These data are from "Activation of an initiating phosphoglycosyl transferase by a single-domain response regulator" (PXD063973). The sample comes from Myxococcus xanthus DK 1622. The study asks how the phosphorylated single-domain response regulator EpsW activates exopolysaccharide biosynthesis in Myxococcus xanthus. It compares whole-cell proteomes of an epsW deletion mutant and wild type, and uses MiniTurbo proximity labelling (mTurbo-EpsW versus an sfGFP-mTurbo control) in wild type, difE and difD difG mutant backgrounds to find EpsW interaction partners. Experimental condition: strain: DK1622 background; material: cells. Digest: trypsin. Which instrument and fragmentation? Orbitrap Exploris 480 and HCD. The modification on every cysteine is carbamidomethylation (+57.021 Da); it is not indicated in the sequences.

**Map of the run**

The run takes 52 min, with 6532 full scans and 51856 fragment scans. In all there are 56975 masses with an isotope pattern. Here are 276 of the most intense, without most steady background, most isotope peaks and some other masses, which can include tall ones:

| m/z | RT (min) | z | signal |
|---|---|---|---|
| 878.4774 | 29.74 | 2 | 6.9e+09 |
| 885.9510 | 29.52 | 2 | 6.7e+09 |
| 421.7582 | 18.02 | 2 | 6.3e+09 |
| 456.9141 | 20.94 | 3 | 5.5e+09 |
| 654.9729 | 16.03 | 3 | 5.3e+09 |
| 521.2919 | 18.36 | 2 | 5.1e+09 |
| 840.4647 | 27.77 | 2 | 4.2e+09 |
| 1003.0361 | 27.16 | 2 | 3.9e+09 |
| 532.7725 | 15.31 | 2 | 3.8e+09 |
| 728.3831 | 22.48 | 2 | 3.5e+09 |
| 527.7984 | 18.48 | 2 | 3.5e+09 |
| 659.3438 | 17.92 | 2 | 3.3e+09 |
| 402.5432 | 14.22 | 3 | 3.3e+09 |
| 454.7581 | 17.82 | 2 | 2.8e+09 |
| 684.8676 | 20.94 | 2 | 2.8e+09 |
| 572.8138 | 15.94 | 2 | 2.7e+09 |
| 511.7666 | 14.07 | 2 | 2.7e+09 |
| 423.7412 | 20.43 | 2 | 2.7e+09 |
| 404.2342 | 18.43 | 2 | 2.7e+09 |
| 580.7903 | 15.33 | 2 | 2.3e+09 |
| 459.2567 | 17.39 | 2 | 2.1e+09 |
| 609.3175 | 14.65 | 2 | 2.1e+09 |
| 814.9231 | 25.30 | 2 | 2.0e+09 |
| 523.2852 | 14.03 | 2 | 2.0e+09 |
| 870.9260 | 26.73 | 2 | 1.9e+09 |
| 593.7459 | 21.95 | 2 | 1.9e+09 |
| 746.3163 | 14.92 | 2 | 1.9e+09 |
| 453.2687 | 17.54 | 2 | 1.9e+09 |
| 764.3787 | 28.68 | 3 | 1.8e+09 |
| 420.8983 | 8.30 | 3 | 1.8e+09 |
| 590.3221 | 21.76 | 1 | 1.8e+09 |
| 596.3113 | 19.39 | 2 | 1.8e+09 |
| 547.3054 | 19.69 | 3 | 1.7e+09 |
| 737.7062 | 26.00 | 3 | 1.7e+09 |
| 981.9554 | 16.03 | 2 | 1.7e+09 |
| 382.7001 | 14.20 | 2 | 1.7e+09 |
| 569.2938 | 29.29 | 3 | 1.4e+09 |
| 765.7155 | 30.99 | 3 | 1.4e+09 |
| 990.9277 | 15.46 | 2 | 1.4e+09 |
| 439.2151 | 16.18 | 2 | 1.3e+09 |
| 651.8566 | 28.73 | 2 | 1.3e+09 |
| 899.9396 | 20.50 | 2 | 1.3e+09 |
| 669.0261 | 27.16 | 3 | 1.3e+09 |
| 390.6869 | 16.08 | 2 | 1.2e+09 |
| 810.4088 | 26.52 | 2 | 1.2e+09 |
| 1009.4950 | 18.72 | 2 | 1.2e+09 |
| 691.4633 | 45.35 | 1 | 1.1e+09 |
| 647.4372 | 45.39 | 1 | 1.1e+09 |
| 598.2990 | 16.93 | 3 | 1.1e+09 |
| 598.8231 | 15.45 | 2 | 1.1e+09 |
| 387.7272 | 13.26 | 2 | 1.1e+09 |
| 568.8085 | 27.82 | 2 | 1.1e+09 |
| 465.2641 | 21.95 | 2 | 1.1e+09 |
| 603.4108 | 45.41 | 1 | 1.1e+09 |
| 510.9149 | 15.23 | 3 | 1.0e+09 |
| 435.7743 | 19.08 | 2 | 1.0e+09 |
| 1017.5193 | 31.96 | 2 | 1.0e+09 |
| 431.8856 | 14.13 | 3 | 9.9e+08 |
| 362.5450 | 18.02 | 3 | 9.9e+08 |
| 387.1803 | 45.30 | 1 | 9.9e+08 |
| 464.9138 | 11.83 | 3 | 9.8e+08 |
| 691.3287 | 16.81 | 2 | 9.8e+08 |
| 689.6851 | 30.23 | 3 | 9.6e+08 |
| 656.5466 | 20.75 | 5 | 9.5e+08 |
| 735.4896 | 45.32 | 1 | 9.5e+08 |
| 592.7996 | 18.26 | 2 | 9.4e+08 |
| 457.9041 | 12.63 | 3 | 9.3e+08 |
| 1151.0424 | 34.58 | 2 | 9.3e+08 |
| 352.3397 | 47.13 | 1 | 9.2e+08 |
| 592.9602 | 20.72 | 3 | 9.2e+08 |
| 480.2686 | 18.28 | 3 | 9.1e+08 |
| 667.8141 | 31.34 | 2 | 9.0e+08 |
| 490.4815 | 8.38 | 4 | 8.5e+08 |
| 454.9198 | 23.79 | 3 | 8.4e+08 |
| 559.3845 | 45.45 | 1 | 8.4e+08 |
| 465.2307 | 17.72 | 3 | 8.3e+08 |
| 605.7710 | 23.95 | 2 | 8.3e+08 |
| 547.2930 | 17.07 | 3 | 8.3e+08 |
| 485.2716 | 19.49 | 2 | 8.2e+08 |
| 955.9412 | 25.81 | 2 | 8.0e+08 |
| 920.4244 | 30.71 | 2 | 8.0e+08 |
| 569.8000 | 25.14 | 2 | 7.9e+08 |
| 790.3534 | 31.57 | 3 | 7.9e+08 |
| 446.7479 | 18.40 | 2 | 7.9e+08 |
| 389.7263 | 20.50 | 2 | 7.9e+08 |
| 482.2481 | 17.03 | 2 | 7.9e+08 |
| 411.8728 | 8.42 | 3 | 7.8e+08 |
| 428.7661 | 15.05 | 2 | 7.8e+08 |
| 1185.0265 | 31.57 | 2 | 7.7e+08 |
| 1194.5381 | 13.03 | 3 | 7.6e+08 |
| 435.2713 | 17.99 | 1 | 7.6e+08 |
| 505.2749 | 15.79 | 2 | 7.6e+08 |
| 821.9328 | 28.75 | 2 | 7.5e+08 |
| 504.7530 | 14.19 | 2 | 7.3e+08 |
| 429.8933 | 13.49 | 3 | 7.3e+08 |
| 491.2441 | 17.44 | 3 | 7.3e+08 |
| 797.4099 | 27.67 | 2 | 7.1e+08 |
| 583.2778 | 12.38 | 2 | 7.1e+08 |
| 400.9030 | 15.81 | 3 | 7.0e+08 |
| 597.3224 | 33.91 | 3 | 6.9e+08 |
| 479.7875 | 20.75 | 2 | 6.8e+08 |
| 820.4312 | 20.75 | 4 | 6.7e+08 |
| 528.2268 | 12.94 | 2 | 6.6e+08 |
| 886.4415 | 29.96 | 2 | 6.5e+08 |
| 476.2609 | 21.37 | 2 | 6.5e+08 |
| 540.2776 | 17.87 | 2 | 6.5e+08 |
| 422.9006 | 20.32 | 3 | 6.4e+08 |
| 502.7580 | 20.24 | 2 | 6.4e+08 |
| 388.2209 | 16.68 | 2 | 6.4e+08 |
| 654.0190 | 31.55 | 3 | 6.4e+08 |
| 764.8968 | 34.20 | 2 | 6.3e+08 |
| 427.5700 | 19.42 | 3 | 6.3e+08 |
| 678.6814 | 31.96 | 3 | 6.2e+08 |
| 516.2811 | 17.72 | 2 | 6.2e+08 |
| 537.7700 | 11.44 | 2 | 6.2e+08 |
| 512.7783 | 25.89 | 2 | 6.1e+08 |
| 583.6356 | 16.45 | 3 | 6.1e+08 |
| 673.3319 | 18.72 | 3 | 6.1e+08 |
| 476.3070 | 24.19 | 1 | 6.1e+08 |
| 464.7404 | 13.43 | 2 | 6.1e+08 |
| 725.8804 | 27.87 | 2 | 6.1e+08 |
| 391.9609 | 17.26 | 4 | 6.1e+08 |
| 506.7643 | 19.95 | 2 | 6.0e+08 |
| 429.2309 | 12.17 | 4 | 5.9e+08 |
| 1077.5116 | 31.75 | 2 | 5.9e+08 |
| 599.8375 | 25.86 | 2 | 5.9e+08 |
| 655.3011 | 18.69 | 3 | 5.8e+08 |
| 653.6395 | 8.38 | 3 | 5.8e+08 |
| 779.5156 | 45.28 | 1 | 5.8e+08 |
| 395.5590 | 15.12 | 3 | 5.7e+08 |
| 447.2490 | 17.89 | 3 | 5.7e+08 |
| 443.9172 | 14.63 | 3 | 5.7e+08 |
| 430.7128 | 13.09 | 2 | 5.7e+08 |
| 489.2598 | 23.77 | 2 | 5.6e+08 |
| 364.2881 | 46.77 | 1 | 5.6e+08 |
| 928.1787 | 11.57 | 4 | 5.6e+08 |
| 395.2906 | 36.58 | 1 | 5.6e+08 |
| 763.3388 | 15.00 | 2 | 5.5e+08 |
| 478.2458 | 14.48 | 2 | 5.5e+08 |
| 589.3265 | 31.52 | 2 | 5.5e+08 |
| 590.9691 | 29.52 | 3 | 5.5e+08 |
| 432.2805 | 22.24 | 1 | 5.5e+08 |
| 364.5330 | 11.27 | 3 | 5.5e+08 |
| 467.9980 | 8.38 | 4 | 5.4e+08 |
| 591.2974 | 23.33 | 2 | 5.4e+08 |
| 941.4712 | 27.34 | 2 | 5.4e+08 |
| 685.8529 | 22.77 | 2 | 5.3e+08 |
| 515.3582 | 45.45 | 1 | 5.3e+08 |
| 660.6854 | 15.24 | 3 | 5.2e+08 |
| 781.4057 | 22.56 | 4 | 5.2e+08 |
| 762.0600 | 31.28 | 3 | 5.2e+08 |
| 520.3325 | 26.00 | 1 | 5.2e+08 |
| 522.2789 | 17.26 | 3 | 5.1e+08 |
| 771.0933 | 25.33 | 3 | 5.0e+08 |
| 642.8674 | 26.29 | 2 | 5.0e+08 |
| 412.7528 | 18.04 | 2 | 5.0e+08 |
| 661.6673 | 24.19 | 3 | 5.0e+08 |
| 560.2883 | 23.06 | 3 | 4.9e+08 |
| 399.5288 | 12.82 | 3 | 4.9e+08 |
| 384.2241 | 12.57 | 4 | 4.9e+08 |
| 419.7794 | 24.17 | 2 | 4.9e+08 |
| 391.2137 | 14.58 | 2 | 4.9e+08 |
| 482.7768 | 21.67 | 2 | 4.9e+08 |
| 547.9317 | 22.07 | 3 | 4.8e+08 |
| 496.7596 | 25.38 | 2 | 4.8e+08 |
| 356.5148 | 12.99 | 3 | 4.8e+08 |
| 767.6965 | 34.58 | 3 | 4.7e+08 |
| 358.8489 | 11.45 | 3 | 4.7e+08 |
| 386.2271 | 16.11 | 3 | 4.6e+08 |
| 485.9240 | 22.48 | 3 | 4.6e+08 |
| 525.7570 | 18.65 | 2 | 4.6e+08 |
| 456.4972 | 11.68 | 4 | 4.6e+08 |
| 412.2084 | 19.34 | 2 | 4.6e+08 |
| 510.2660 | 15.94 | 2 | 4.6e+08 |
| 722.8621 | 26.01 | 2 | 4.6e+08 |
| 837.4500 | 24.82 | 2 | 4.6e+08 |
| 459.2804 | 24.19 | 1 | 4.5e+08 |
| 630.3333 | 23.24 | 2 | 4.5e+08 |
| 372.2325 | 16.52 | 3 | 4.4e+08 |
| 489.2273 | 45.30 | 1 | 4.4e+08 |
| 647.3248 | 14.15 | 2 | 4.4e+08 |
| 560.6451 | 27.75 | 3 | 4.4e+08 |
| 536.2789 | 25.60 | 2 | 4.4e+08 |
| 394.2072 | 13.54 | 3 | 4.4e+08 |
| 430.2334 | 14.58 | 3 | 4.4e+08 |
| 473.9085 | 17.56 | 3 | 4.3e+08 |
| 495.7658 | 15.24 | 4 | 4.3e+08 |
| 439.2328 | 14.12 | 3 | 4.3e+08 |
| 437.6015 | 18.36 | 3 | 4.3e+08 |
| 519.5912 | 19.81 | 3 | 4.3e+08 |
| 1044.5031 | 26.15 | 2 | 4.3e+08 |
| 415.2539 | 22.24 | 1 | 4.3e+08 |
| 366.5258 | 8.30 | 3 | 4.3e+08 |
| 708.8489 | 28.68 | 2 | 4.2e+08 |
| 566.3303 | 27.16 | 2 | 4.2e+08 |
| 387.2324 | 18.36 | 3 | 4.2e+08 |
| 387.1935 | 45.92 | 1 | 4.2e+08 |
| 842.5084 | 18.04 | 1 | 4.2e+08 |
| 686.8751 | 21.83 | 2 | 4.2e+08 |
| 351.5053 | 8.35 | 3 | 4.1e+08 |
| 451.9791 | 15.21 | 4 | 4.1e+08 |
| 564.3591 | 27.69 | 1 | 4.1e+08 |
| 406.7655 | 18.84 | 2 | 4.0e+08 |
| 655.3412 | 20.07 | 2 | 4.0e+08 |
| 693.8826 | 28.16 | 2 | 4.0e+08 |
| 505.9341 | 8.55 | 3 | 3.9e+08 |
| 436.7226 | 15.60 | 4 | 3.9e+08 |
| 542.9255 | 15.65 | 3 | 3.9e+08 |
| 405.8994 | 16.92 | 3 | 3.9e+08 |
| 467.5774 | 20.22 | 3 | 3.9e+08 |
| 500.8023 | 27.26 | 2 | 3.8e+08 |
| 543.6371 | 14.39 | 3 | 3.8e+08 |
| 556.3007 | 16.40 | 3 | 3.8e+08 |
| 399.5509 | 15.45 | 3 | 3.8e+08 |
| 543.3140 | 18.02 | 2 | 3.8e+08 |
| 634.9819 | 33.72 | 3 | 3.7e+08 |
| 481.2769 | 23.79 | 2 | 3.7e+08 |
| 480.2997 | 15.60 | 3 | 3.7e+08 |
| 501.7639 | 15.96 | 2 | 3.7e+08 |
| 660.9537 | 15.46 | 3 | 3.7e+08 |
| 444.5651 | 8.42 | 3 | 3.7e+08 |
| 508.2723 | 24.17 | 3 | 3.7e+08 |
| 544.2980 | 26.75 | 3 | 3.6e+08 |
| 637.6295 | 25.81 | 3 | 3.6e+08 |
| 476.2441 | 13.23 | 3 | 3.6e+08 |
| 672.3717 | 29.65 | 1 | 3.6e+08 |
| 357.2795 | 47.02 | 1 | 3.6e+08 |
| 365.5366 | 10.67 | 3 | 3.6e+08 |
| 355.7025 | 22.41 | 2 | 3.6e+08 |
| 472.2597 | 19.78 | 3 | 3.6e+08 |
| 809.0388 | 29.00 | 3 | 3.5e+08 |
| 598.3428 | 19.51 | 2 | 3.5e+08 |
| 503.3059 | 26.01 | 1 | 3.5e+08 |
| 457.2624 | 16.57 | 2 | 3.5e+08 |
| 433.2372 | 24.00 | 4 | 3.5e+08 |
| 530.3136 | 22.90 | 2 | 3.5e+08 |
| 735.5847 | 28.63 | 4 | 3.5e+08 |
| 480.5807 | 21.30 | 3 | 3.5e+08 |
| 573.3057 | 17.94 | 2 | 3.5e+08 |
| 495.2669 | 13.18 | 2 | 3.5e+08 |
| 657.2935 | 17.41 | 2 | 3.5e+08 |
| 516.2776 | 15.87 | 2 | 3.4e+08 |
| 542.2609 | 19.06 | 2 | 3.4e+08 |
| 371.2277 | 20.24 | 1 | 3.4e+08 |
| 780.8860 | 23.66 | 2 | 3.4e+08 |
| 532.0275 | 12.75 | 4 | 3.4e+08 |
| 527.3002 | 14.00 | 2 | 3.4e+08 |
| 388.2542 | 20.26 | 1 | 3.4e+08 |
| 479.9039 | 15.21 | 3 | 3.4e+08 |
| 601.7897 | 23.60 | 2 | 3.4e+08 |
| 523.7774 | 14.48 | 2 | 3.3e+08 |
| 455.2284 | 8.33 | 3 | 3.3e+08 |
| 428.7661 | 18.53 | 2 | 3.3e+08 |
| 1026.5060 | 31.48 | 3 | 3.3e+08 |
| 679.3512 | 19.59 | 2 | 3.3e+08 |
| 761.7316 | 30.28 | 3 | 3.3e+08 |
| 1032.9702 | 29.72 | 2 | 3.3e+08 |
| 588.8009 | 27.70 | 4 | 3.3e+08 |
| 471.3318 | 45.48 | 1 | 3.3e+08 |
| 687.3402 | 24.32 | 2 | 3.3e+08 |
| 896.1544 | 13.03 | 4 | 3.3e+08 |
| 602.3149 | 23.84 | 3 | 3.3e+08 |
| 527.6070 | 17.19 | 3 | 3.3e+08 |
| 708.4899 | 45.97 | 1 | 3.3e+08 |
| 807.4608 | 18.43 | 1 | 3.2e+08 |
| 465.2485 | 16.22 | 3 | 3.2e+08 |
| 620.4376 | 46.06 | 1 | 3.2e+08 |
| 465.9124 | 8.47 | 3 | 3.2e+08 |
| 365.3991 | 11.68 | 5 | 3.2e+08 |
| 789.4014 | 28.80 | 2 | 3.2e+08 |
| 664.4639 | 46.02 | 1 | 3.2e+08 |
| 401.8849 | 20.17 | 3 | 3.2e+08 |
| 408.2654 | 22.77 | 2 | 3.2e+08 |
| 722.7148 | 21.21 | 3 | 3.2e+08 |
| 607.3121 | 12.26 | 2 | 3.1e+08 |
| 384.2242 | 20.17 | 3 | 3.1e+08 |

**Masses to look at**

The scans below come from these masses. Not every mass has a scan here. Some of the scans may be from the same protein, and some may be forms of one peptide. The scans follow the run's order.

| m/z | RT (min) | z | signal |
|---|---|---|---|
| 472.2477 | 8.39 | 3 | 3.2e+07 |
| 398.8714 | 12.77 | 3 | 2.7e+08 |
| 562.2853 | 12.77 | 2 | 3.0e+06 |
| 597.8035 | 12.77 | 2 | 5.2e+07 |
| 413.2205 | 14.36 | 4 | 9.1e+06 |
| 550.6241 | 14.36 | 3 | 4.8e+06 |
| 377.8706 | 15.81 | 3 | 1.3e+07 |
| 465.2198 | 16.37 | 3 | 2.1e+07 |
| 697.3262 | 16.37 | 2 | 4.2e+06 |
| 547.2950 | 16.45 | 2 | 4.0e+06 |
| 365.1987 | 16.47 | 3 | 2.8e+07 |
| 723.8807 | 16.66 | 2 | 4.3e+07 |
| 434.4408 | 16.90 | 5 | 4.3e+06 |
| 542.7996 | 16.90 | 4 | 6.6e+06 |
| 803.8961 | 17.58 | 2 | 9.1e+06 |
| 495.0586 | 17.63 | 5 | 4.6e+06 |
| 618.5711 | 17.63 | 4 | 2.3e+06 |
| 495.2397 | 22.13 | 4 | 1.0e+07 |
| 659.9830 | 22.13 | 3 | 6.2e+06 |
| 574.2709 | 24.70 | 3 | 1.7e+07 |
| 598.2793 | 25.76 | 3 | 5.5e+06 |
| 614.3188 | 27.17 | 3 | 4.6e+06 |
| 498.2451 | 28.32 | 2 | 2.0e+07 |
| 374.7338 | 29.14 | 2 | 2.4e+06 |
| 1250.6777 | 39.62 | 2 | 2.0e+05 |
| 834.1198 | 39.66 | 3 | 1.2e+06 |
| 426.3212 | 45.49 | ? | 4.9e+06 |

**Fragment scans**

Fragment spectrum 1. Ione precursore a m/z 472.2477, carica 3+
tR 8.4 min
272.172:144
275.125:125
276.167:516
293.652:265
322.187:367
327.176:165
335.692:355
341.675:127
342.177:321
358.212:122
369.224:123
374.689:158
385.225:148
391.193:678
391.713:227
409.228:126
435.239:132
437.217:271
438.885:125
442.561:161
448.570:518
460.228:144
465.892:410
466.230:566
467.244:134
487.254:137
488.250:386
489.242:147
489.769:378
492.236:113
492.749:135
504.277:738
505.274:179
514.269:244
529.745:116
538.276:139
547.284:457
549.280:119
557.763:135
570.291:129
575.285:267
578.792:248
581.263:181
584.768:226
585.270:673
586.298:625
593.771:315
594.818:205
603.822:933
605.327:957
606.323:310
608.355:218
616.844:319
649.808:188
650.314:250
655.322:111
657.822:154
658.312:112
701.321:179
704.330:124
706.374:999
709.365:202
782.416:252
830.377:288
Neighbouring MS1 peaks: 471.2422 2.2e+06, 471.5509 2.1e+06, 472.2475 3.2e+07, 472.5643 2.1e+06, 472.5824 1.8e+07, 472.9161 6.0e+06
Explained peaks:
mz,ion
706.374,y6
605.327,y5
603.822,y11^2
504.277,y4
391.193,y3
448.570,y12^3
547.284,y10^2
489.769,y9^2
322.187,b3
437.217,b4
594.818,y11-H2O^2
709.365,b7
581.263,b6
538.276,y10-H2O^2
487.254,y4-NH3
409.228,y7-NH3^2
Proposed peptide: AHIDSGKTTLSER
How sure: 0.99
Source protein: Elongation factor G 1 (fusA1, Q1D9P5)

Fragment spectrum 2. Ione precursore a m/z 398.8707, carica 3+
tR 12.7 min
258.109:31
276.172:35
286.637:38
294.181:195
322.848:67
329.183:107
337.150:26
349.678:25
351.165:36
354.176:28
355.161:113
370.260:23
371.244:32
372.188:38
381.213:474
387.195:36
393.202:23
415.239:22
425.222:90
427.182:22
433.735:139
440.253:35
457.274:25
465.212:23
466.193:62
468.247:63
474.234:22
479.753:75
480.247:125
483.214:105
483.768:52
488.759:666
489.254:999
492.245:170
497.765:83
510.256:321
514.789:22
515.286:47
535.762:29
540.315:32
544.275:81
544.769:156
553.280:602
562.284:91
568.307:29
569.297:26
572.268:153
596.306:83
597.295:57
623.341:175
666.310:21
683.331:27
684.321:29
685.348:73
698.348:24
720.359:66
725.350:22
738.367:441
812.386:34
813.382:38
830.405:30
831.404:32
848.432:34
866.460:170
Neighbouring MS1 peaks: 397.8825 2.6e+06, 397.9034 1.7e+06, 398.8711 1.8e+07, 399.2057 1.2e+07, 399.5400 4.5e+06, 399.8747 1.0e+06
Explained peaks:
mz,ion
489.254,y8-NH3^2
488.759,y8-H2O^2
553.280,y9-H2O^2
381.213,y3
738.367,y6
510.256,y4
294.181,y2
623.341,y5
492.245,y4-H2O
866.460,y7
572.268,b5
433.735,y7^2
562.284,y9^2
425.222,y7-NH3^2
497.765,y8^2
544.275,a5
685.348,b6
720.359,y6-H2O
372.188,internal QKD
286.637,b5^2
276.172,y2-H2O
258.109,internal EQ
Proposed peptide: AEQKDLESFK
How sure: 0.99
Source protein: Uncharacterized protein (MXAN_2454, Q1D9J9)

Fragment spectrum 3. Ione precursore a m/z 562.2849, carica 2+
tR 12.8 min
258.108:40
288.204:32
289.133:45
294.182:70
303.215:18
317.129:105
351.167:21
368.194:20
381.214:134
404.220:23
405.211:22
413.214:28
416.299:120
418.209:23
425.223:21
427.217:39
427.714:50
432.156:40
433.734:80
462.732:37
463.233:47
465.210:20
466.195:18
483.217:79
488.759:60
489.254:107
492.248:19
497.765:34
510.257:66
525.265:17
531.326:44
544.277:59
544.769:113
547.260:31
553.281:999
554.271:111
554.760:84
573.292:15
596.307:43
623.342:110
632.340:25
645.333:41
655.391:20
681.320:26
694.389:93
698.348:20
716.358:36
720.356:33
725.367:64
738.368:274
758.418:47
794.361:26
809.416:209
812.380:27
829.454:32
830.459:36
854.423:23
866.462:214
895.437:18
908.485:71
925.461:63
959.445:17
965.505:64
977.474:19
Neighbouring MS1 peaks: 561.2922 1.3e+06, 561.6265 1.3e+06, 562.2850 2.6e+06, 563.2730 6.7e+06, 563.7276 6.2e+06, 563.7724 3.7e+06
Compared with scan 2, the neutral mass is about 71.04 Da lighter. The two peak together, so the shorter may have broken off the longer in the ion source. The peaks in common include scan 2's y2, y3, y4, y5, y6, y7, y7^2 and y8^2.
Explained peaks:
mz,ion
553.281,parent-H2O^2
738.368,y6
866.462,y7
381.214,y3
623.342,y5
489.254,y8-NH3^2
433.734,y7^2
483.217,b4-H2O
294.182,y2
510.257,y4
488.759,y8-H2O^2
596.307,b5-H2O
258.108,b2
497.765,y8^2
720.356,y6-H2O
812.380,b7-H2O
425.223,y7-NH3^2
368.194,b3-H2O
492.248,y4-H2O
959.445,b8-H2O
Proposed peptide: EQKDLESFK
How sure: 0.99
Source protein: Uncharacterized protein (MXAN_2454, Q1D9J9)

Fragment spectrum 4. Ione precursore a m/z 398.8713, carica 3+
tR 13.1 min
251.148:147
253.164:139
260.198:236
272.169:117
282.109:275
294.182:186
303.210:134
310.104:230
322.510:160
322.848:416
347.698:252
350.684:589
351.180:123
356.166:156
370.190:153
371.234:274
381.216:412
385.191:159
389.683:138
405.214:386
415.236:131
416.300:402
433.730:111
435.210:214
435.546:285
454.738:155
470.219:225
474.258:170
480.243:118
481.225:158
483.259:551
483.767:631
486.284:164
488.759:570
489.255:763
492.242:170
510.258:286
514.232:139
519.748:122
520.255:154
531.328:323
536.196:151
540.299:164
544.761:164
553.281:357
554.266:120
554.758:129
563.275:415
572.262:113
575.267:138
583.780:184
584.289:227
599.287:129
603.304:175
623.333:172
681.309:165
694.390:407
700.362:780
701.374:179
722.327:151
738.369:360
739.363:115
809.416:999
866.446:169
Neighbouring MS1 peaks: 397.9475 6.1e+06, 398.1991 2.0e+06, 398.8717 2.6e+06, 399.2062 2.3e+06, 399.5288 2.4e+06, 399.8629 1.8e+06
The same precursor as scan 2 and at about the same time. Shared peaks include scan 2's b5, y2, y3, y4, y5, y6, y7 and y7^2.
Explained peaks:
mz,ion
489.255,y8-NH3^2
488.759,y8-H2O^2
381.216,y3
738.369,y6
553.281,y9-H2O^2
510.258,y4
294.182,y2
623.333,y5
492.242,y4-H2O
866.446,y7
554.266,b5-H2O
572.262,b5
433.730,y7^2
Proposed peptide: AEQKDLESFK
How sure: 0.99
Source protein: Uncharacterized protein (MXAN_2454, Q1D9J9)

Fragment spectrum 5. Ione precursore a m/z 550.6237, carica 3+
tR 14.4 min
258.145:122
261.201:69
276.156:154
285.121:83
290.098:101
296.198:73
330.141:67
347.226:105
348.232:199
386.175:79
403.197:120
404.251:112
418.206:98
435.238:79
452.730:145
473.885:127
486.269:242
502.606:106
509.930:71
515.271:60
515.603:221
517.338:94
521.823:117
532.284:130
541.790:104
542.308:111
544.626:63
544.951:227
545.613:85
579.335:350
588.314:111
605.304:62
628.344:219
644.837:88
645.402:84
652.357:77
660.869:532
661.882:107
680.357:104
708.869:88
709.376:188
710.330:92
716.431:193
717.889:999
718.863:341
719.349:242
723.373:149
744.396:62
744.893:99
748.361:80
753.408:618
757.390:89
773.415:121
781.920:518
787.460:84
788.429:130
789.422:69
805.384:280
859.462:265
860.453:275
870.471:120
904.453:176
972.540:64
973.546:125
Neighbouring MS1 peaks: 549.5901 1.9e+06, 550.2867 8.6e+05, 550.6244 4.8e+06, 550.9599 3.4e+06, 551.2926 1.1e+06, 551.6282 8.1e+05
Explained peaks:
mz,ion
717.889,y12^2
753.408,y13^2
660.869,y11^2
781.920,y14^2
579.335,y10^2
544.951,parent-NH3^3
716.431,y6
709.376,y12-NH3^2
276.156,y2
258.145,y2-H2O
521.823,y9^2
404.251,y3
502.606,y13^3
744.893,y13-NH3^2
517.338,y4
652.357,y11-NH3^2
330.141,b4
544.626,parent-H2O^3
744.396,y13-H2O^2
Proposed peptide: SGANYDRVAAQLKEK
How sure: 0.99
Source protein: Elongation factor G 1 (fusA1, Q1D9P5)

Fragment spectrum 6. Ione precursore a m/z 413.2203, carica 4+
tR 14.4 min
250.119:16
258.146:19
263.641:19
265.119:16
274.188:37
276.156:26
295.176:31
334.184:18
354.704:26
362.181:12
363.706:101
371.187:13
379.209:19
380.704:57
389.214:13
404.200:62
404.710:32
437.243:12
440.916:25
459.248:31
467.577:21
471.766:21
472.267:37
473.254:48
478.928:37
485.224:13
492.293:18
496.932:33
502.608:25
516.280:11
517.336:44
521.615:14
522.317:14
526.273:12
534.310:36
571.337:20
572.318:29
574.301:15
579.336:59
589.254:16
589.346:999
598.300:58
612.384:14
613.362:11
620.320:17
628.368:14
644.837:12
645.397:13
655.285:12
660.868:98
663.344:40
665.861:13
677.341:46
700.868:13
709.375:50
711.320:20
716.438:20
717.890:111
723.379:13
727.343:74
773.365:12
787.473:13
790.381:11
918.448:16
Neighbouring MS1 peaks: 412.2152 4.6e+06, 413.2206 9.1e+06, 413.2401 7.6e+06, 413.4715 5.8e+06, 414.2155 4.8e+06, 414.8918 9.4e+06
Same neutral mass as scan 5, in a different charge state and at about the same time. The peaks in common include that scan's y2, y4, y6, y10^2, y11^2, y12^2 and y13^3.
Explained peaks:
mz,ion
717.890,y12^2
660.868,y11^2
579.336,y10^2
709.375,y12-NH3^2
517.336,y4
478.928,y12^3
276.156,y2
440.916,y11^3
502.608,y13^3
716.438,y6
258.146,y2-H2O
628.368,y5-NH3
521.615,y14^3
645.397,y5
787.473,y7
Proposed peptide: SGANYDRVAAQLKEK
How sure: 0.99
Source protein: Elongation factor G 1 (fusA1, Q1D9P5)

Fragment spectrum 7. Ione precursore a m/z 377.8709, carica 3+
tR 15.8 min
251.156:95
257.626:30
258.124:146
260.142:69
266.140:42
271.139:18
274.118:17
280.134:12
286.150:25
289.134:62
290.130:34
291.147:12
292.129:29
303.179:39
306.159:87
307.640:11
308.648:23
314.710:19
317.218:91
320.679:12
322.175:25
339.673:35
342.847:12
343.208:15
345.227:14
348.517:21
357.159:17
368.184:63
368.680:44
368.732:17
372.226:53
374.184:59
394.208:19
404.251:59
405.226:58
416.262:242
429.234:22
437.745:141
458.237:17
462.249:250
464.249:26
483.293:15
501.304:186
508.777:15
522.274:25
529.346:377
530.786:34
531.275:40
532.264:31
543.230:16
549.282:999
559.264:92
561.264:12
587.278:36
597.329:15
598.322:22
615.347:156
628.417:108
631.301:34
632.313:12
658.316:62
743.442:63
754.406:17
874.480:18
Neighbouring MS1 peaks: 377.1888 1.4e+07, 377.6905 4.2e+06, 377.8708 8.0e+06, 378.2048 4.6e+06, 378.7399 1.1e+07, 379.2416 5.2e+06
Explained peaks:
mz,ion
501.304,y5
615.347,y6
258.124,b2
437.745,y8^2
251.156,y5^2
317.218,y3
743.442,y7
374.184,internal MKN
404.251,y4
372.226,y7^2
530.786,y9^2
631.301,b5
522.274,y9-NH3^2
429.234,y8-NH3^2
598.322,y6-NH3
874.480,y8
483.293,y5-H2O
307.640,b5-NH3^2
Proposed peptide: AWMKNPSLGK
How sure: 0.99
Source protein: Uncharacterized protein (MXAN_2454, Q1D9J9)

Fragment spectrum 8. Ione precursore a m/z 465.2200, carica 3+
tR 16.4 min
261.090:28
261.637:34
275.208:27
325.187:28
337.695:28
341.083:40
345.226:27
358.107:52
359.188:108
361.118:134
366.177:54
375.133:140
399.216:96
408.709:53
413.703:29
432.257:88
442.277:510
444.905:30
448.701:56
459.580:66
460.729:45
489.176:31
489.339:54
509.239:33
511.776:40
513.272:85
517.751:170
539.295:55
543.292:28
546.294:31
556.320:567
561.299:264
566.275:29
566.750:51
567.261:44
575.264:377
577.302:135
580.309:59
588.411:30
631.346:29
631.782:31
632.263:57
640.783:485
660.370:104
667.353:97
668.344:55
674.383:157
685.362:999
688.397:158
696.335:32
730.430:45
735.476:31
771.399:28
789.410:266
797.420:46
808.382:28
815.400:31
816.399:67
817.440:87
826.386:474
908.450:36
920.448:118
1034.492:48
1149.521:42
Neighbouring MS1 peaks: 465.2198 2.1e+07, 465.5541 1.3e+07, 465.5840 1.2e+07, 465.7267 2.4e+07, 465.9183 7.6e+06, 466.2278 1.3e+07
Explained peaks:
mz,ion
640.783,y10^2
575.264,y9^2
789.410,y6
561.299,y4
517.751,y8^2
674.383,y5
361.118,internal MDN
920.448,y7
432.257,y3
566.750,y9-NH3^2
1034.492,y8
460.729,y7^2
1149.521,y9
509.239,y8-NH3^2
631.782,y10-H2O^2
337.695,y5^2
771.399,y6-H2O
543.292,y4-H2O
Proposed peptide: IMDNMDLEREK
How sure: 0.99
Source protein: Elongation factor G 1 (fusA1, Q1D9P5)

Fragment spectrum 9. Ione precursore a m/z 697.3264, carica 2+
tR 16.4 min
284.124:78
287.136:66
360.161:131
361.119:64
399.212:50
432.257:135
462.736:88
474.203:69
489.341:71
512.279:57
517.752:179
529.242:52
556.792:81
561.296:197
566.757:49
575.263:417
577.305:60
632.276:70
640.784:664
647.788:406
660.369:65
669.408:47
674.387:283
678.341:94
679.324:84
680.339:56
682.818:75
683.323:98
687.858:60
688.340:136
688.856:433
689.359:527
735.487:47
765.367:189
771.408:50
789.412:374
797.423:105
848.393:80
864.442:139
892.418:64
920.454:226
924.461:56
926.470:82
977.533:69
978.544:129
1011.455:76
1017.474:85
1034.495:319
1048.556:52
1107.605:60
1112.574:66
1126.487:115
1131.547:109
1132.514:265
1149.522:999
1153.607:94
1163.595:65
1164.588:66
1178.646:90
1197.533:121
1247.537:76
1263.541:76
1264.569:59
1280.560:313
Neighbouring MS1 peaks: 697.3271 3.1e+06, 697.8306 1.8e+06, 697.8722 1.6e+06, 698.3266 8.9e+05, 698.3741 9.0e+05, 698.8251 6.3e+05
The same neutral mass as scan 8, at another charge and at about the same time. Shared peaks include that scan's y5, y6, y7, y8, y8^2, y9, y9^2 and y10^2.
Explained peaks:
mz,ion
1149.522,y9
640.784,y10^2
575.263,y9^2
789.412,y6
1034.495,y8
1280.560,y10
674.387,y5
920.454,y7
561.296,y4
517.752,y8^2
432.257,y3
360.161,b3
1017.474,y8-NH3
1247.537,b10
1263.541,y10-NH3
632.276,y10-NH3^2
474.203,b4
361.119,internal MDN
771.408,y6-H2O
566.757,y9-NH3^2
Proposed peptide: IMDNMDLEREK
How sure: 0.99
Source protein: Elongation factor G 1 (fusA1, Q1D9P5)

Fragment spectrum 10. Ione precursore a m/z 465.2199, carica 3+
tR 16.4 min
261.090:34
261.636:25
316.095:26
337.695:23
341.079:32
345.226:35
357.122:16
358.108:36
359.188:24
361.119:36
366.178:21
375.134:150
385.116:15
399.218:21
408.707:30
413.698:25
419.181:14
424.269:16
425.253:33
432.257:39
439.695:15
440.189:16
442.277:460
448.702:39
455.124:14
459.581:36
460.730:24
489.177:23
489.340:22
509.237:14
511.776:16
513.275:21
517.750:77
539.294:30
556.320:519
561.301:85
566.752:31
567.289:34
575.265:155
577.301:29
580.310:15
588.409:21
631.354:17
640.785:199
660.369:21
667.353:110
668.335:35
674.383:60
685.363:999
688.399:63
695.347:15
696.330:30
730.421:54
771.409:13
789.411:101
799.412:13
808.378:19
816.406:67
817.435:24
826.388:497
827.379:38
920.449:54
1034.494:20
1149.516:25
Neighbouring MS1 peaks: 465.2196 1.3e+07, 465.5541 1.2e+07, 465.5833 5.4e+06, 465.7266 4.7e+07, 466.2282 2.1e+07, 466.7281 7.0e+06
Same precursor as scan 8 and at about the same time. Shared peaks include scan 8's y6, y7, y7^2, y8, y8^2, y9, y9^2 and y10^2.
Explained peaks:
mz,ion
640.785,y10^2
575.265,y9^2
789.411,y6
561.301,y4
517.750,y8^2
674.383,y5
920.449,y7
432.257,y3
566.752,y9-NH3^2
1149.516,y9
460.730,y7^2
337.695,y5^2
1034.494,y8
509.237,y8-NH3^2
Proposed peptide: IMDNMDLEREK
How sure: 0.99
Source protein: Elongation factor G 1 (fusA1, Q1D9P5)

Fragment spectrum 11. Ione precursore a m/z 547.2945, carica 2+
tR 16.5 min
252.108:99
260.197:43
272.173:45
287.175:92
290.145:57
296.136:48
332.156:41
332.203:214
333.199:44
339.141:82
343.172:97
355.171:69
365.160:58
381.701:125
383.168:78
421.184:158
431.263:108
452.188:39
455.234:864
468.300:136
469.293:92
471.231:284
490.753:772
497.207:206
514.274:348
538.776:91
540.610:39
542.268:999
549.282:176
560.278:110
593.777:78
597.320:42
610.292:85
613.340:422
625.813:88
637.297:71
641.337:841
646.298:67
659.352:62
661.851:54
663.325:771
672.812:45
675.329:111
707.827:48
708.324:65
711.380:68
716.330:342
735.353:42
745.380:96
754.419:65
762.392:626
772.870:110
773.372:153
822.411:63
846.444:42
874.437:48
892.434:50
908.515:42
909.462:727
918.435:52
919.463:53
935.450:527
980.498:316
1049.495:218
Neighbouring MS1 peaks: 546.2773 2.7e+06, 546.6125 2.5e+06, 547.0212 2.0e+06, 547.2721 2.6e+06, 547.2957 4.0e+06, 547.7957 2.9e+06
Explained peaks:
mz,ion
455.234,y7^2
490.753,y8^2
663.325,y5
909.462,y7
762.392,y6
980.498,y8
549.282,y4
421.184,y3
381.701,y6^2
431.263,b4
538.776,parent-NH3^2
646.298,y5-NH3
290.145,y2
919.463,b8
892.434,y7-NH3
Proposed peptide: IAFVNKMDR
How sure: 0.90
Lower-ranked matches: LAFVNKMDR [0.05]
Source protein: Elongation factor G 1 (fusA1, Q1D9P5)

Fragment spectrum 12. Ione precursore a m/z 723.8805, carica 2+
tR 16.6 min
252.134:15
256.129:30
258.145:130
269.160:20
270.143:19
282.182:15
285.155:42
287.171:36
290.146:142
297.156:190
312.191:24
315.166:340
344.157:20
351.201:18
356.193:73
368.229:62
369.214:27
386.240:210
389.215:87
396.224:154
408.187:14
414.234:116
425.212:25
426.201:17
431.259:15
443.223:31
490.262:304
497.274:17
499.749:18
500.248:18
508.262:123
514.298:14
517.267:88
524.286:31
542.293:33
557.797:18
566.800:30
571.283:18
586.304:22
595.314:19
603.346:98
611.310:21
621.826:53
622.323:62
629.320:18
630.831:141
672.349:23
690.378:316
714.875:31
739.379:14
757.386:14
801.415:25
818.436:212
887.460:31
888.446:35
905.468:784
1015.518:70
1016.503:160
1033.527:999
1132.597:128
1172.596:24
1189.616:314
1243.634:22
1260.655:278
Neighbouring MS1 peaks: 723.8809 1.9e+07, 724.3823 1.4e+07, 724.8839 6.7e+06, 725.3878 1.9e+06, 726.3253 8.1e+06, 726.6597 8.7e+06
Explained peaks:
mz,ion
1033.527,y9
905.468,y8
315.166,b4
690.378,y6
1189.616,y11
490.262,y4
1260.655,y12
818.436,y7
386.240,a5
297.156,b4-H2O
1016.503,y9-NH3
396.224,b5-H2O
290.146,y2
630.831,y12^2
258.145,b3
1132.597,y10
508.262,y9-H2O^2
414.234,b5
603.346,y5
517.267,y9^2
389.215,y3
356.193,internal AGVQ
1015.518,y9-H2O
622.323,y12-NH3^2
621.826,y12-H2O^2
285.155,internal GVQ
287.171,a4
888.446,y8-NH3
542.293,b6
443.223,internal VQSQ
714.875,parent-H2O^2
887.460,y8-H2O
524.286,b6-H2O
566.800,y10^2
801.415,y7-NH3
1172.596,y11-NH3
1243.634,y12-NH3
586.304,y11-H2O^2
611.310,b7-H2O
344.157,internal QSQ
595.314,y11^2
629.320,b7
557.797,y10-H2O^2
739.379,b8-H2O
514.298,a6
757.386,b8
Proposed peptide: SVAGVQSQSITVDR
How sure: 0.99
Source protein: Elongation factor G 1 (fusA1, Q1D9P5)

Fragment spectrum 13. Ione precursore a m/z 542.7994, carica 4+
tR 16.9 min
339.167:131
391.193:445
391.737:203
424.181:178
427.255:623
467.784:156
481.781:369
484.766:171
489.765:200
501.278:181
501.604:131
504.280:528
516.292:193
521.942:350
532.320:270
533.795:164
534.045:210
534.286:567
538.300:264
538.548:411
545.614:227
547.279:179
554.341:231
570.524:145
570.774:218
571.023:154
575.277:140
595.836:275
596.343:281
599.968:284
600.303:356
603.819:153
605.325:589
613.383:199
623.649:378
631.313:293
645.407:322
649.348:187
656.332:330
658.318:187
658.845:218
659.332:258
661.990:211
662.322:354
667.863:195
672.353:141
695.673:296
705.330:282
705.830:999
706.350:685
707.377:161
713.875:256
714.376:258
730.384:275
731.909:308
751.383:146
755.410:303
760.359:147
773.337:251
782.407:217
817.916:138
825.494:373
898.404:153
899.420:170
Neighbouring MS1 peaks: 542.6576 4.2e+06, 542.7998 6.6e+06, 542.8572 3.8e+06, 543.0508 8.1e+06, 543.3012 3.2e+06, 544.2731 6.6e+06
Compared with scan 1, the neutral mass is about 753.45 Da heavier. The peaks in common include scan 1's y3, y4, y5, y9^2, y10^2 and y11^2.
Explained peaks:
mz,ion
605.325,y5
504.280,y4
391.193,y3
538.548,parent-NH3^4
825.494,b8
481.781,b9^2
731.909,b14^2
596.343,b11^2 13C
595.836,b11^2
538.300,parent-H2O^4
554.341,b5
489.765,y9^2
667.863,b13^2
547.279,y10^2
603.819,y11^2
751.383,y14^2
672.353,y12^2
Proposed peptide: IRNIGISAHIDSGKTTLSER
How sure: 0.99
Source protein: Elongation factor G 1 (fusA1, Q1D9P5)
Likely also present: VRDVADVVDGPEEAR (3+, m/z 542.94): b6 656.332, y6 658.318, b7 755.410, y7 773.337

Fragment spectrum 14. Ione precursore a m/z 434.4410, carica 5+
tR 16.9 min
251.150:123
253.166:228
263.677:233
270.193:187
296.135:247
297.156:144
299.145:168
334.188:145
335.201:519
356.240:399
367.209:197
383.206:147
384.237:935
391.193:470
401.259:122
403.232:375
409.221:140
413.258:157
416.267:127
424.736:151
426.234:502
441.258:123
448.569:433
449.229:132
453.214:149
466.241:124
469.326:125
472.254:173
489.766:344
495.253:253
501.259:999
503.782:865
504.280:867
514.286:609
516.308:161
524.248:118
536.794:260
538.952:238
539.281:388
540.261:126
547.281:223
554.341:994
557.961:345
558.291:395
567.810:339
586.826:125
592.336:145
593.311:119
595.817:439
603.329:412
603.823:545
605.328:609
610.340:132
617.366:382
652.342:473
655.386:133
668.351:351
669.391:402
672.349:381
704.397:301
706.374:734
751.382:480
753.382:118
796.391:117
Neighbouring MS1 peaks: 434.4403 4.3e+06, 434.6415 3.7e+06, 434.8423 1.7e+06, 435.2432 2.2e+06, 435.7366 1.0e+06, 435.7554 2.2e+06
Same neutral mass as scan 13, at another charge and at about the same time. Shared peaks include scan 13's y3, y4, y5, y9^2, y10^2, y11^2, y12^2 and y14^2.
Explained peaks:
mz,ion
501.259,y14^3
554.341,b5
384.237,b3
504.280,y4
706.374,y6
605.328,y5
603.823,y11^2
751.382,y14^2
391.193,y3
448.569,y12^3
356.240,a3
558.291,y16^3 13C
672.349,y12^2
557.961,y16^3
489.766,y9^2
296.135,internal SAH
538.952,y15^3
253.166,b2-NH3
547.281,y10^2
367.209,b3-NH3
270.193,b2
472.254,y13^3
413.258,b8^2
409.221,y7-NH3^2
586.826,b11-H2O^2
251.150,internal HI
441.258,internal RNIG
Proposed peptide: IRNIGISAHIDSGKTTLSER
How sure: 0.99
Source protein: Elongation factor G 1 (fusA1, Q1D9P5)

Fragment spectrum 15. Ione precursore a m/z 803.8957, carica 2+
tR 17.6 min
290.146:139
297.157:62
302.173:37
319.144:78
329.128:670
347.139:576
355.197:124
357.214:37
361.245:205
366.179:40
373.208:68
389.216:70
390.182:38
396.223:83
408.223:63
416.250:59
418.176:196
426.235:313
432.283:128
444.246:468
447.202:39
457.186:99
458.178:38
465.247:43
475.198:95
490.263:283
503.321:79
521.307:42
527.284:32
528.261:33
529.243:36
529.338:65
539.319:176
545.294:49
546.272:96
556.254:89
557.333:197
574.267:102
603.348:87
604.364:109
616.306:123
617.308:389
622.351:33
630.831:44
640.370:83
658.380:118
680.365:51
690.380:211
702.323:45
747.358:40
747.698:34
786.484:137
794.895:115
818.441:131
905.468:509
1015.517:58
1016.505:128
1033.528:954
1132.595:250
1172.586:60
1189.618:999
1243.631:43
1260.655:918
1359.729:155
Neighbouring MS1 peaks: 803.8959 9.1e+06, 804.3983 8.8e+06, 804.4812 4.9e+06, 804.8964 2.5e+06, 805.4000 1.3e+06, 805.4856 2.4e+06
Compared with scan 12, the neutral mass is about 160.03 Da heavier. Shared peaks include scan 12's y6, y7, y8, y9, y10, y11, y12 and y12^2. Shifted by that mass: scan 12's b3 to 418.176 (b4 here), b4 to 475.198 (b5 here), b5 to 574.267 (b6 here), b6 to 702.323 (b7 here).
Explained peaks:
mz,ion
1189.618,y11
1033.528,y9
1260.655,y12
329.128,b3-H2O
347.139,b3
905.468,y8
490.263,y4
1132.595,y10
690.380,y6
418.176,b4
1359.729,y13
290.146,y2
818.441,y7
1016.505,y9-NH3
794.895,parent-H2O^2
574.267,b6
457.186,b5-H2O
546.272,a6
475.198,b5
556.254,b6-H2O
603.348,y5
319.144,a3
389.216,y3
1172.586,y11-NH3
1015.517,y9-H2O
680.365,y13^2
702.323,b7
630.831,y12^2
1243.631,y12-NH3
447.202,a5
390.182,a4
302.173,internal SIT
Proposed peptide: CSVAGVQSQSITVDR
How sure: 0.99
Source protein: Elongation factor G 1 (fusA1, Q1D9P5)

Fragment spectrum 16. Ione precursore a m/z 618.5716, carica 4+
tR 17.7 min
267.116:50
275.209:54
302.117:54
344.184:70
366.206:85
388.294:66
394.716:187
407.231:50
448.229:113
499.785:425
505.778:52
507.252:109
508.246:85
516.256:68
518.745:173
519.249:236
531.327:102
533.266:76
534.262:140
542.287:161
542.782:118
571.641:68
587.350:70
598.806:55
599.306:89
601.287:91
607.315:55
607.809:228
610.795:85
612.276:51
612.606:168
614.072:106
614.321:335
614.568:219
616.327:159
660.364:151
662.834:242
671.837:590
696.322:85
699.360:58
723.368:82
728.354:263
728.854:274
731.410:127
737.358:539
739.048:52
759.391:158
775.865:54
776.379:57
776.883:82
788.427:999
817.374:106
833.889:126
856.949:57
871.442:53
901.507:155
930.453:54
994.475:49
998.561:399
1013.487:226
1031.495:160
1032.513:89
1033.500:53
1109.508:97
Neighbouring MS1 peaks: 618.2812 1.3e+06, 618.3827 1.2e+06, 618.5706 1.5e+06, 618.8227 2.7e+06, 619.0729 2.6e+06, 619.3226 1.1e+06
Explained peaks:
mz,ion
788.427,y7
671.837,b11^2
737.358,b12^2
499.785,y9^2
998.561,y9
614.321,parent-NH3^4
728.854,b12-NH3^2
728.354,b12-H2O^2
662.834,b11-H2O^2
607.809,b10^2
614.568,parent-NH3^4 13C
394.716,y7^2
542.287,b9^2
759.391,b6
901.507,y8
660.364,y5
731.410,y6
448.229,b11^3
614.072,parent-H2O^4
531.327,y4
366.206,y6^2
776.883,b13-H2O^2
571.641,y15^3
856.949,y15^2
598.806,b10-H2O^2
Proposed peptide: EKLNHHPVQMQMPIGAEDRLK
How sure: 0.99
Source protein: Elongation factor G 1 (fusA1, Q1D9P5)

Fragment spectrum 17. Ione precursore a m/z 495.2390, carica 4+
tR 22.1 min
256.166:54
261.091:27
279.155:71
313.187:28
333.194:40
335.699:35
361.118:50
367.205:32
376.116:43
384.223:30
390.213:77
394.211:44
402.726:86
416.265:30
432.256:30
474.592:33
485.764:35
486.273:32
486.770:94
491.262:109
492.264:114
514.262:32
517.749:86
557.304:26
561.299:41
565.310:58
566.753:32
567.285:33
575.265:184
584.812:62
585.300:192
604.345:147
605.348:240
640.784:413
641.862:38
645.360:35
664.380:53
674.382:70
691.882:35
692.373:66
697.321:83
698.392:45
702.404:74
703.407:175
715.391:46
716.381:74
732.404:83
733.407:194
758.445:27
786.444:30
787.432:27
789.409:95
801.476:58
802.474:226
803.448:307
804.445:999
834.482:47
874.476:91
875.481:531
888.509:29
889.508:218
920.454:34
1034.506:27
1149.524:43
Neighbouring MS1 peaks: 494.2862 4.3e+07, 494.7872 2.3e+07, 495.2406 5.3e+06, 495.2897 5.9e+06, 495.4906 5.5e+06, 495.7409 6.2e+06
Compared with scan 9, this peptide measures about 584.29 Da heavier. The peaks in common include that scan's y5, y6, y7, y8, y8^2, y9, y9^2 and y10^2.
Explained peaks:
mz,ion
640.784,y10^2
585.300,b7
575.265,y9^2
789.409,y6
517.749,y8^2
697.321,y11^2
674.382,y5
361.118,internal MDN
698.392,b8
1149.524,y9
561.299,y4
920.454,y7
567.285,b7-H2O
566.753,y9-NH3^2
514.262,b6
432.256,y3
1034.506,y8
557.304,a7
Proposed peptide: GKDGVGAIMDNMDLEREK
How sure: 0.99
Source protein: Elongation factor G 1 (fusA1, Q1D9P5)
Likely also present: LAAQLTGWK (2+, m/z 494.29): b3 256.166, y2 333.194, b4 384.223, y3 390.213, y4 491.262, y5 604.345, y6 732.404, y8 874.476

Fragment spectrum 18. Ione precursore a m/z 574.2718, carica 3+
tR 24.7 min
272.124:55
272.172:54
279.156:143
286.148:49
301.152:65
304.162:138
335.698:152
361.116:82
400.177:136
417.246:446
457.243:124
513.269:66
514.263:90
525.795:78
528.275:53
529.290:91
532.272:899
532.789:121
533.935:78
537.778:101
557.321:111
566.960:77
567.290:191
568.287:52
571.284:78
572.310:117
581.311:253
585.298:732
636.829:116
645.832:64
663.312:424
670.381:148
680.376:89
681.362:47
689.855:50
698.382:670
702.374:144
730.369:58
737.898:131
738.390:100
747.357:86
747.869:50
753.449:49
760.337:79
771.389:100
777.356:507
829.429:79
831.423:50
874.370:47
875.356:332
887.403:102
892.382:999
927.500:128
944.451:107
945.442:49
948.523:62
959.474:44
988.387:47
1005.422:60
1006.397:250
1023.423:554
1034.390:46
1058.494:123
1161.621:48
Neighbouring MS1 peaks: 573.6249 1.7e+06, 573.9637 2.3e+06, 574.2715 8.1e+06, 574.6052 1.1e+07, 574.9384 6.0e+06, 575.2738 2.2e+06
Compared with scan 17, this peptide measures about 257.13 Da lighter. Shared peaks include scan 17's b6, b7 and b8. Moved by the same mass: that scan's y4 to 304.162 (y2 here), y5 to 417.246 (y3 here), y6 to 532.272 (y4 here), y7 to 663.312 (y5 here), y8 to 777.356 (y6 here).
Explained peaks:
mz,ion
892.382,y7
532.272,y4
585.298,b7
698.382,b8
1023.423,y8
777.356,y6
417.246,y3
663.312,y5
875.356,y7-NH3
1006.397,y8-NH3
567.290,b7-H2O
304.162,y2
457.243,b5
1058.494,b11
944.451,b10
514.263,b6
680.376,b8-H2O
361.116,internal MDN
829.429,b9
301.152,b3
1005.422,y8-H2O
272.124,internal DGV
286.148,y2-H2O
874.370,y7-H2O
681.362,b8-NH3
Proposed peptide: GKDGVGAIMDNMDLER
How sure: 0.99
Source protein: Elongation factor G 1 (fusA1, Q1D9P5)

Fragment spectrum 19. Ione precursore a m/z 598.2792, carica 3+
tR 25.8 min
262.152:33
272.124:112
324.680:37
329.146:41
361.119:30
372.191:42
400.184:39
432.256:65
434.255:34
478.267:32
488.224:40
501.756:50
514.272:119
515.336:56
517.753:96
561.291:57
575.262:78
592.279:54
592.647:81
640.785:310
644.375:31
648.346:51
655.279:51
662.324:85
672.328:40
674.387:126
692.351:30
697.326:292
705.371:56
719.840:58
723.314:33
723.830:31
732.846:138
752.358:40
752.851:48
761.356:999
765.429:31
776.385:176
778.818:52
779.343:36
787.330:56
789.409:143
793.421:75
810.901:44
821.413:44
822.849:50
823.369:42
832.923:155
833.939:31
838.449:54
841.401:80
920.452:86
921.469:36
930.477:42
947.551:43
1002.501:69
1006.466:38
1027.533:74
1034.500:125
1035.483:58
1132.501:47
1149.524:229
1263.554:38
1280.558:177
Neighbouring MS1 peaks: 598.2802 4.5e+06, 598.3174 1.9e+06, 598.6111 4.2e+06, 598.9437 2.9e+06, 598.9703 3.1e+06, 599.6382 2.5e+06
Against scan 17, the neutral mass is about 185.11 Da lighter. Recurring here: scan 17's y6, y7, y8, y8^2, y9, y9^2, y10^2 and y11^2. Shifted by that mass: that scan's b6 to 329.146 (b4 here), b7 to 400.184 (b5 here).
Explained peaks:
mz,ion
761.356,y13^2
640.785,y10^2
697.326,y11^2
1149.524,y9
1280.558,y10
789.409,y6
732.846,y12^2
674.387,y5
1034.500,y8
272.124,b3
517.753,y8^2
920.452,y7
575.262,y9^2
432.256,y3
561.291,y4
592.279,parent-H2O^3
752.851,y13-NH3^2
1132.501,y9-NH3
810.901,y14^2
372.191,a5
329.146,b4
752.358,y13-H2O^2
400.184,b5
1263.554,y10-NH3
723.830,y12-H2O^2
361.119,internal MDN
Proposed peptide: DGVGAIMDNMDLEREK
How sure: 0.99
Source protein: Elongation factor G 1 (fusA1, Q1D9P5)

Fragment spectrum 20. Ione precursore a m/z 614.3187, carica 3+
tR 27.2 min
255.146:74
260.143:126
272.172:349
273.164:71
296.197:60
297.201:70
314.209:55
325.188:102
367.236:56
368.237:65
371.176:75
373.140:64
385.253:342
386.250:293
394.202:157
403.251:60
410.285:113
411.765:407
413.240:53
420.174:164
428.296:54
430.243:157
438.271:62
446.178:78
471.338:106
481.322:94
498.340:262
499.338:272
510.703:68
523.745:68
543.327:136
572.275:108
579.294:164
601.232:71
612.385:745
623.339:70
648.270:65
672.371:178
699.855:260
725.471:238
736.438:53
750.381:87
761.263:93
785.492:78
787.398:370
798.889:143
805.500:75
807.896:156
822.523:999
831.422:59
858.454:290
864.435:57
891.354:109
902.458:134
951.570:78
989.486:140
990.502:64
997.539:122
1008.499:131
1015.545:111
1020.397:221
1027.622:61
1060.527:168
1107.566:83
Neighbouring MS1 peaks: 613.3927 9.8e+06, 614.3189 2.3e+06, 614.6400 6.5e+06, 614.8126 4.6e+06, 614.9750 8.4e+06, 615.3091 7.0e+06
Explained peaks:
mz,ion
699.855,y12^2
807.896,y14^2
798.889,y14-H2O^2
1008.499,y8
750.381,y13^2
1107.566,y9
990.502,y8-H2O
864.435,y15^2
314.209,a3
Proposed peptide: LIDTPGHVDFTIEVER
How sure: 0.70
Lower-ranked matches: IIDTPGHVDFTIEVER [0.15]; another sequence or form [0.15]
Source protein: Elongation factor G 1 (fusA1, Q1D9P5) (or a close relative)

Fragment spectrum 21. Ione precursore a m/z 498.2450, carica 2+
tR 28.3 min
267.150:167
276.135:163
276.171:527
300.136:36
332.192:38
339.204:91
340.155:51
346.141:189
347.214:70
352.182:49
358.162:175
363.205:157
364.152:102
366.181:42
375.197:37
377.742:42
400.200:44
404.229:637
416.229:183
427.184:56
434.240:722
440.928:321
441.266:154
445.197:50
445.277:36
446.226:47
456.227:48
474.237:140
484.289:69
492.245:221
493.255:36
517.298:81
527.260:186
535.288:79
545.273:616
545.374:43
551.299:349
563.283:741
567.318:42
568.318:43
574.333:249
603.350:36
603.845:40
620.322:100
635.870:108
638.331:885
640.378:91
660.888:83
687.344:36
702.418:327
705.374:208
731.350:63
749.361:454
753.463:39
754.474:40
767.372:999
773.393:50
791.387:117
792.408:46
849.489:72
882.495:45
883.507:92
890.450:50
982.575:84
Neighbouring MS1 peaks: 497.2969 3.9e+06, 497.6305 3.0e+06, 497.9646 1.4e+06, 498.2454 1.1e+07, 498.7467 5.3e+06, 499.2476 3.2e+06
Explained peaks:
mz,ion
767.372,y6
638.331,y5
434.240,internal SFKA
404.229,y3
749.361,y6-H2O
551.299,y4
492.245,internal ESFK
346.141,internal ESF-H2O
358.162,b3
276.135,y2
363.205,internal SFK
364.152,internal ESF
620.322,y5-H2O
427.184,b4-H2O
340.155,b3-H2O
445.197,b4
Proposed peptide: DLESFKAW
How sure: 0.99
Source protein: Uncharacterized protein (MXAN_2454, Q1D9J9)

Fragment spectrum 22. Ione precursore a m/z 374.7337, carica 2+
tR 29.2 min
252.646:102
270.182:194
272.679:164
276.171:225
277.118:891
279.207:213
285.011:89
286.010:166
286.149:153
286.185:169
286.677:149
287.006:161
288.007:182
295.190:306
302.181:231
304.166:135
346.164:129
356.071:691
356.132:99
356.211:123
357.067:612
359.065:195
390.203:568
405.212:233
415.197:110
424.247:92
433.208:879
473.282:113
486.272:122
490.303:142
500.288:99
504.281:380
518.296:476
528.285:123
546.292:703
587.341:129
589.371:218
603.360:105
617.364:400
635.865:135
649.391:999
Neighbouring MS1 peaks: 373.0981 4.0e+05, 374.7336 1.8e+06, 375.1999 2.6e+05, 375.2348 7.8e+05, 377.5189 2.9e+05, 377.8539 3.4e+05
Explained peaks: no assignments
Proposed peptide: not identified

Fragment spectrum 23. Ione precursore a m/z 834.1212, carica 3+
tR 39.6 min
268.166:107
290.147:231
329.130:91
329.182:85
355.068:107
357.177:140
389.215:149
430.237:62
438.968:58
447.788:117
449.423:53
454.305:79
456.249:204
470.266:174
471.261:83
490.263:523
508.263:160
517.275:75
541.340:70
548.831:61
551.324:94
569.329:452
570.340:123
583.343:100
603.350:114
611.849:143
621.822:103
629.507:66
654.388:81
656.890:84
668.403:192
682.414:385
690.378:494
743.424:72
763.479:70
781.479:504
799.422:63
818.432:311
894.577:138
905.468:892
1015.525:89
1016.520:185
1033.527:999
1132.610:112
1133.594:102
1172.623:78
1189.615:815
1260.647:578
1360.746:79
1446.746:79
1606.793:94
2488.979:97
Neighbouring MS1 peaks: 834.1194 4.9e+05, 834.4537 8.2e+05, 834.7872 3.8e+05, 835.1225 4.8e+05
Compared with scan 15, this peptide measures about 893.56 Da heavier. Shared peaks include that scan's y5, y6, y7, y8, y9, y10, y11 and y12.
Explained peaks:
mz,ion
1033.527,y9
905.468,y8
1189.615,y11
1260.647,y12
490.263,y4
781.479,b8
690.378,y6
569.329,b6
682.414,b7
818.432,y7
290.147,y2
456.249,b5
1016.520,y9-NH3
508.263,y9-H2O^2
389.215,y3
357.177,internal LDGA
894.577,b9
603.350,y5
1132.610,y10
621.822,y12-H2O^2
551.324,b6-H2O
1606.793,y15
1015.525,y9-H2O
329.182,internal QSI
1446.746,y14
517.275,y9^2
763.479,b8-H2O
Proposed peptide: VLDGAILVLCSVAGVQSQSITVDR
How sure: 0.99
Source protein: Elongation factor G 1 (fusA1, Q1D9P5)

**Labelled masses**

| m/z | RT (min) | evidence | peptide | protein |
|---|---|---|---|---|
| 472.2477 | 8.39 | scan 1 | AHIDSGKTTLSER | fusA1 |
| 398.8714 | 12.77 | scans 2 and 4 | AEQKDLESFK | Uncharacterized protein (Q1D9J9) |
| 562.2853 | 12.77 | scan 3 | EQKDLESFK | Uncharacterized protein (Q1D9J9) |
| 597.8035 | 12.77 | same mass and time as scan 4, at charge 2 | AEQKDLESFK | Uncharacterized protein (Q1D9J9) |
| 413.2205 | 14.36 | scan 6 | SGANYDRVAAQLKEK | fusA1 |
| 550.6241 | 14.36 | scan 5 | SGANYDRVAAQLKEK | fusA1 |
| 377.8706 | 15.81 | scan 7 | AWMKNPSLGK | Uncharacterized protein (Q1D9J9) |
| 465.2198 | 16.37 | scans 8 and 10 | IMDNMDLEREK | fusA1 |
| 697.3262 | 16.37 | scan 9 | IMDNMDLEREK | fusA1 |
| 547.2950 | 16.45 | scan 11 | IAFVNKMDR | fusA1 |
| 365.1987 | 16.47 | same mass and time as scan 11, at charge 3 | IAFVNKMDR | fusA1 |
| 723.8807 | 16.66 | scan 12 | SVAGVQSQSITVDR | fusA1 |
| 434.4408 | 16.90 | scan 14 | IRNIGISAHIDSGKTTLSER | fusA1 |
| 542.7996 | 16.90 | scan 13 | IRNIGISAHIDSGKTTLSER | fusA1 |
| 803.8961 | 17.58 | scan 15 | CSVAGVQSQSITVDR | fusA1 |
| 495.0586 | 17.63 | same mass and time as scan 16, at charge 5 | EKLNHHPVQMQMPIGAEDRLK | fusA1 |
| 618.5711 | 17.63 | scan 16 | EKLNHHPVQMQMPIGAEDRLK | fusA1 |
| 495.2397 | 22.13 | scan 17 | GKDGVGAIMDNMDLEREK | fusA1 |
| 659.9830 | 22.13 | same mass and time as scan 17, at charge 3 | GKDGVGAIMDNMDLEREK | fusA1 |
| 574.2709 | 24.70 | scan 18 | GKDGVGAIMDNMDLER | fusA1 |
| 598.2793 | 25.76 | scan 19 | DGVGAIMDNMDLEREK | fusA1 |
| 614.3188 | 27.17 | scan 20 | LIDTPGHVDFTIEVER (I or L uncertain) | fusA1 (or a close relative) |
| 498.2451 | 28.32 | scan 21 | DLESFKAW | Uncharacterized protein (Q1D9J9) |
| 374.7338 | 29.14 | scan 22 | unlabelled | - |
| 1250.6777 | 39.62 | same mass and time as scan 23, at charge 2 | VLDGAILVLCSVAGVQSQSITVDR | fusA1 |
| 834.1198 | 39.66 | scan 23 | VLDGAILVLCSVAGVQSQSITVDR | fusA1 |
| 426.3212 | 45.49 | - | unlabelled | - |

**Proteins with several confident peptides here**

- Scans 1, 5, 6, 8, 9, 10, 11, 12, 13, 14, 15, 16, 17, 18, 19, 20 and 23: 13 peptides of Elongation factor G 1 (fusA1, Q1D9P5). These scans cover residues 10-29, 45-62, 82-97, 101-124 and 134-176 of its 704 residues. 1 of the peptides could also come from a close relative.
- Scans 2, 3, 4, 7 and 21: 4 peptides of Uncharacterized protein (MXAN_2454, Q1D9J9). These scans cover residues 171-190 of its 193 residues.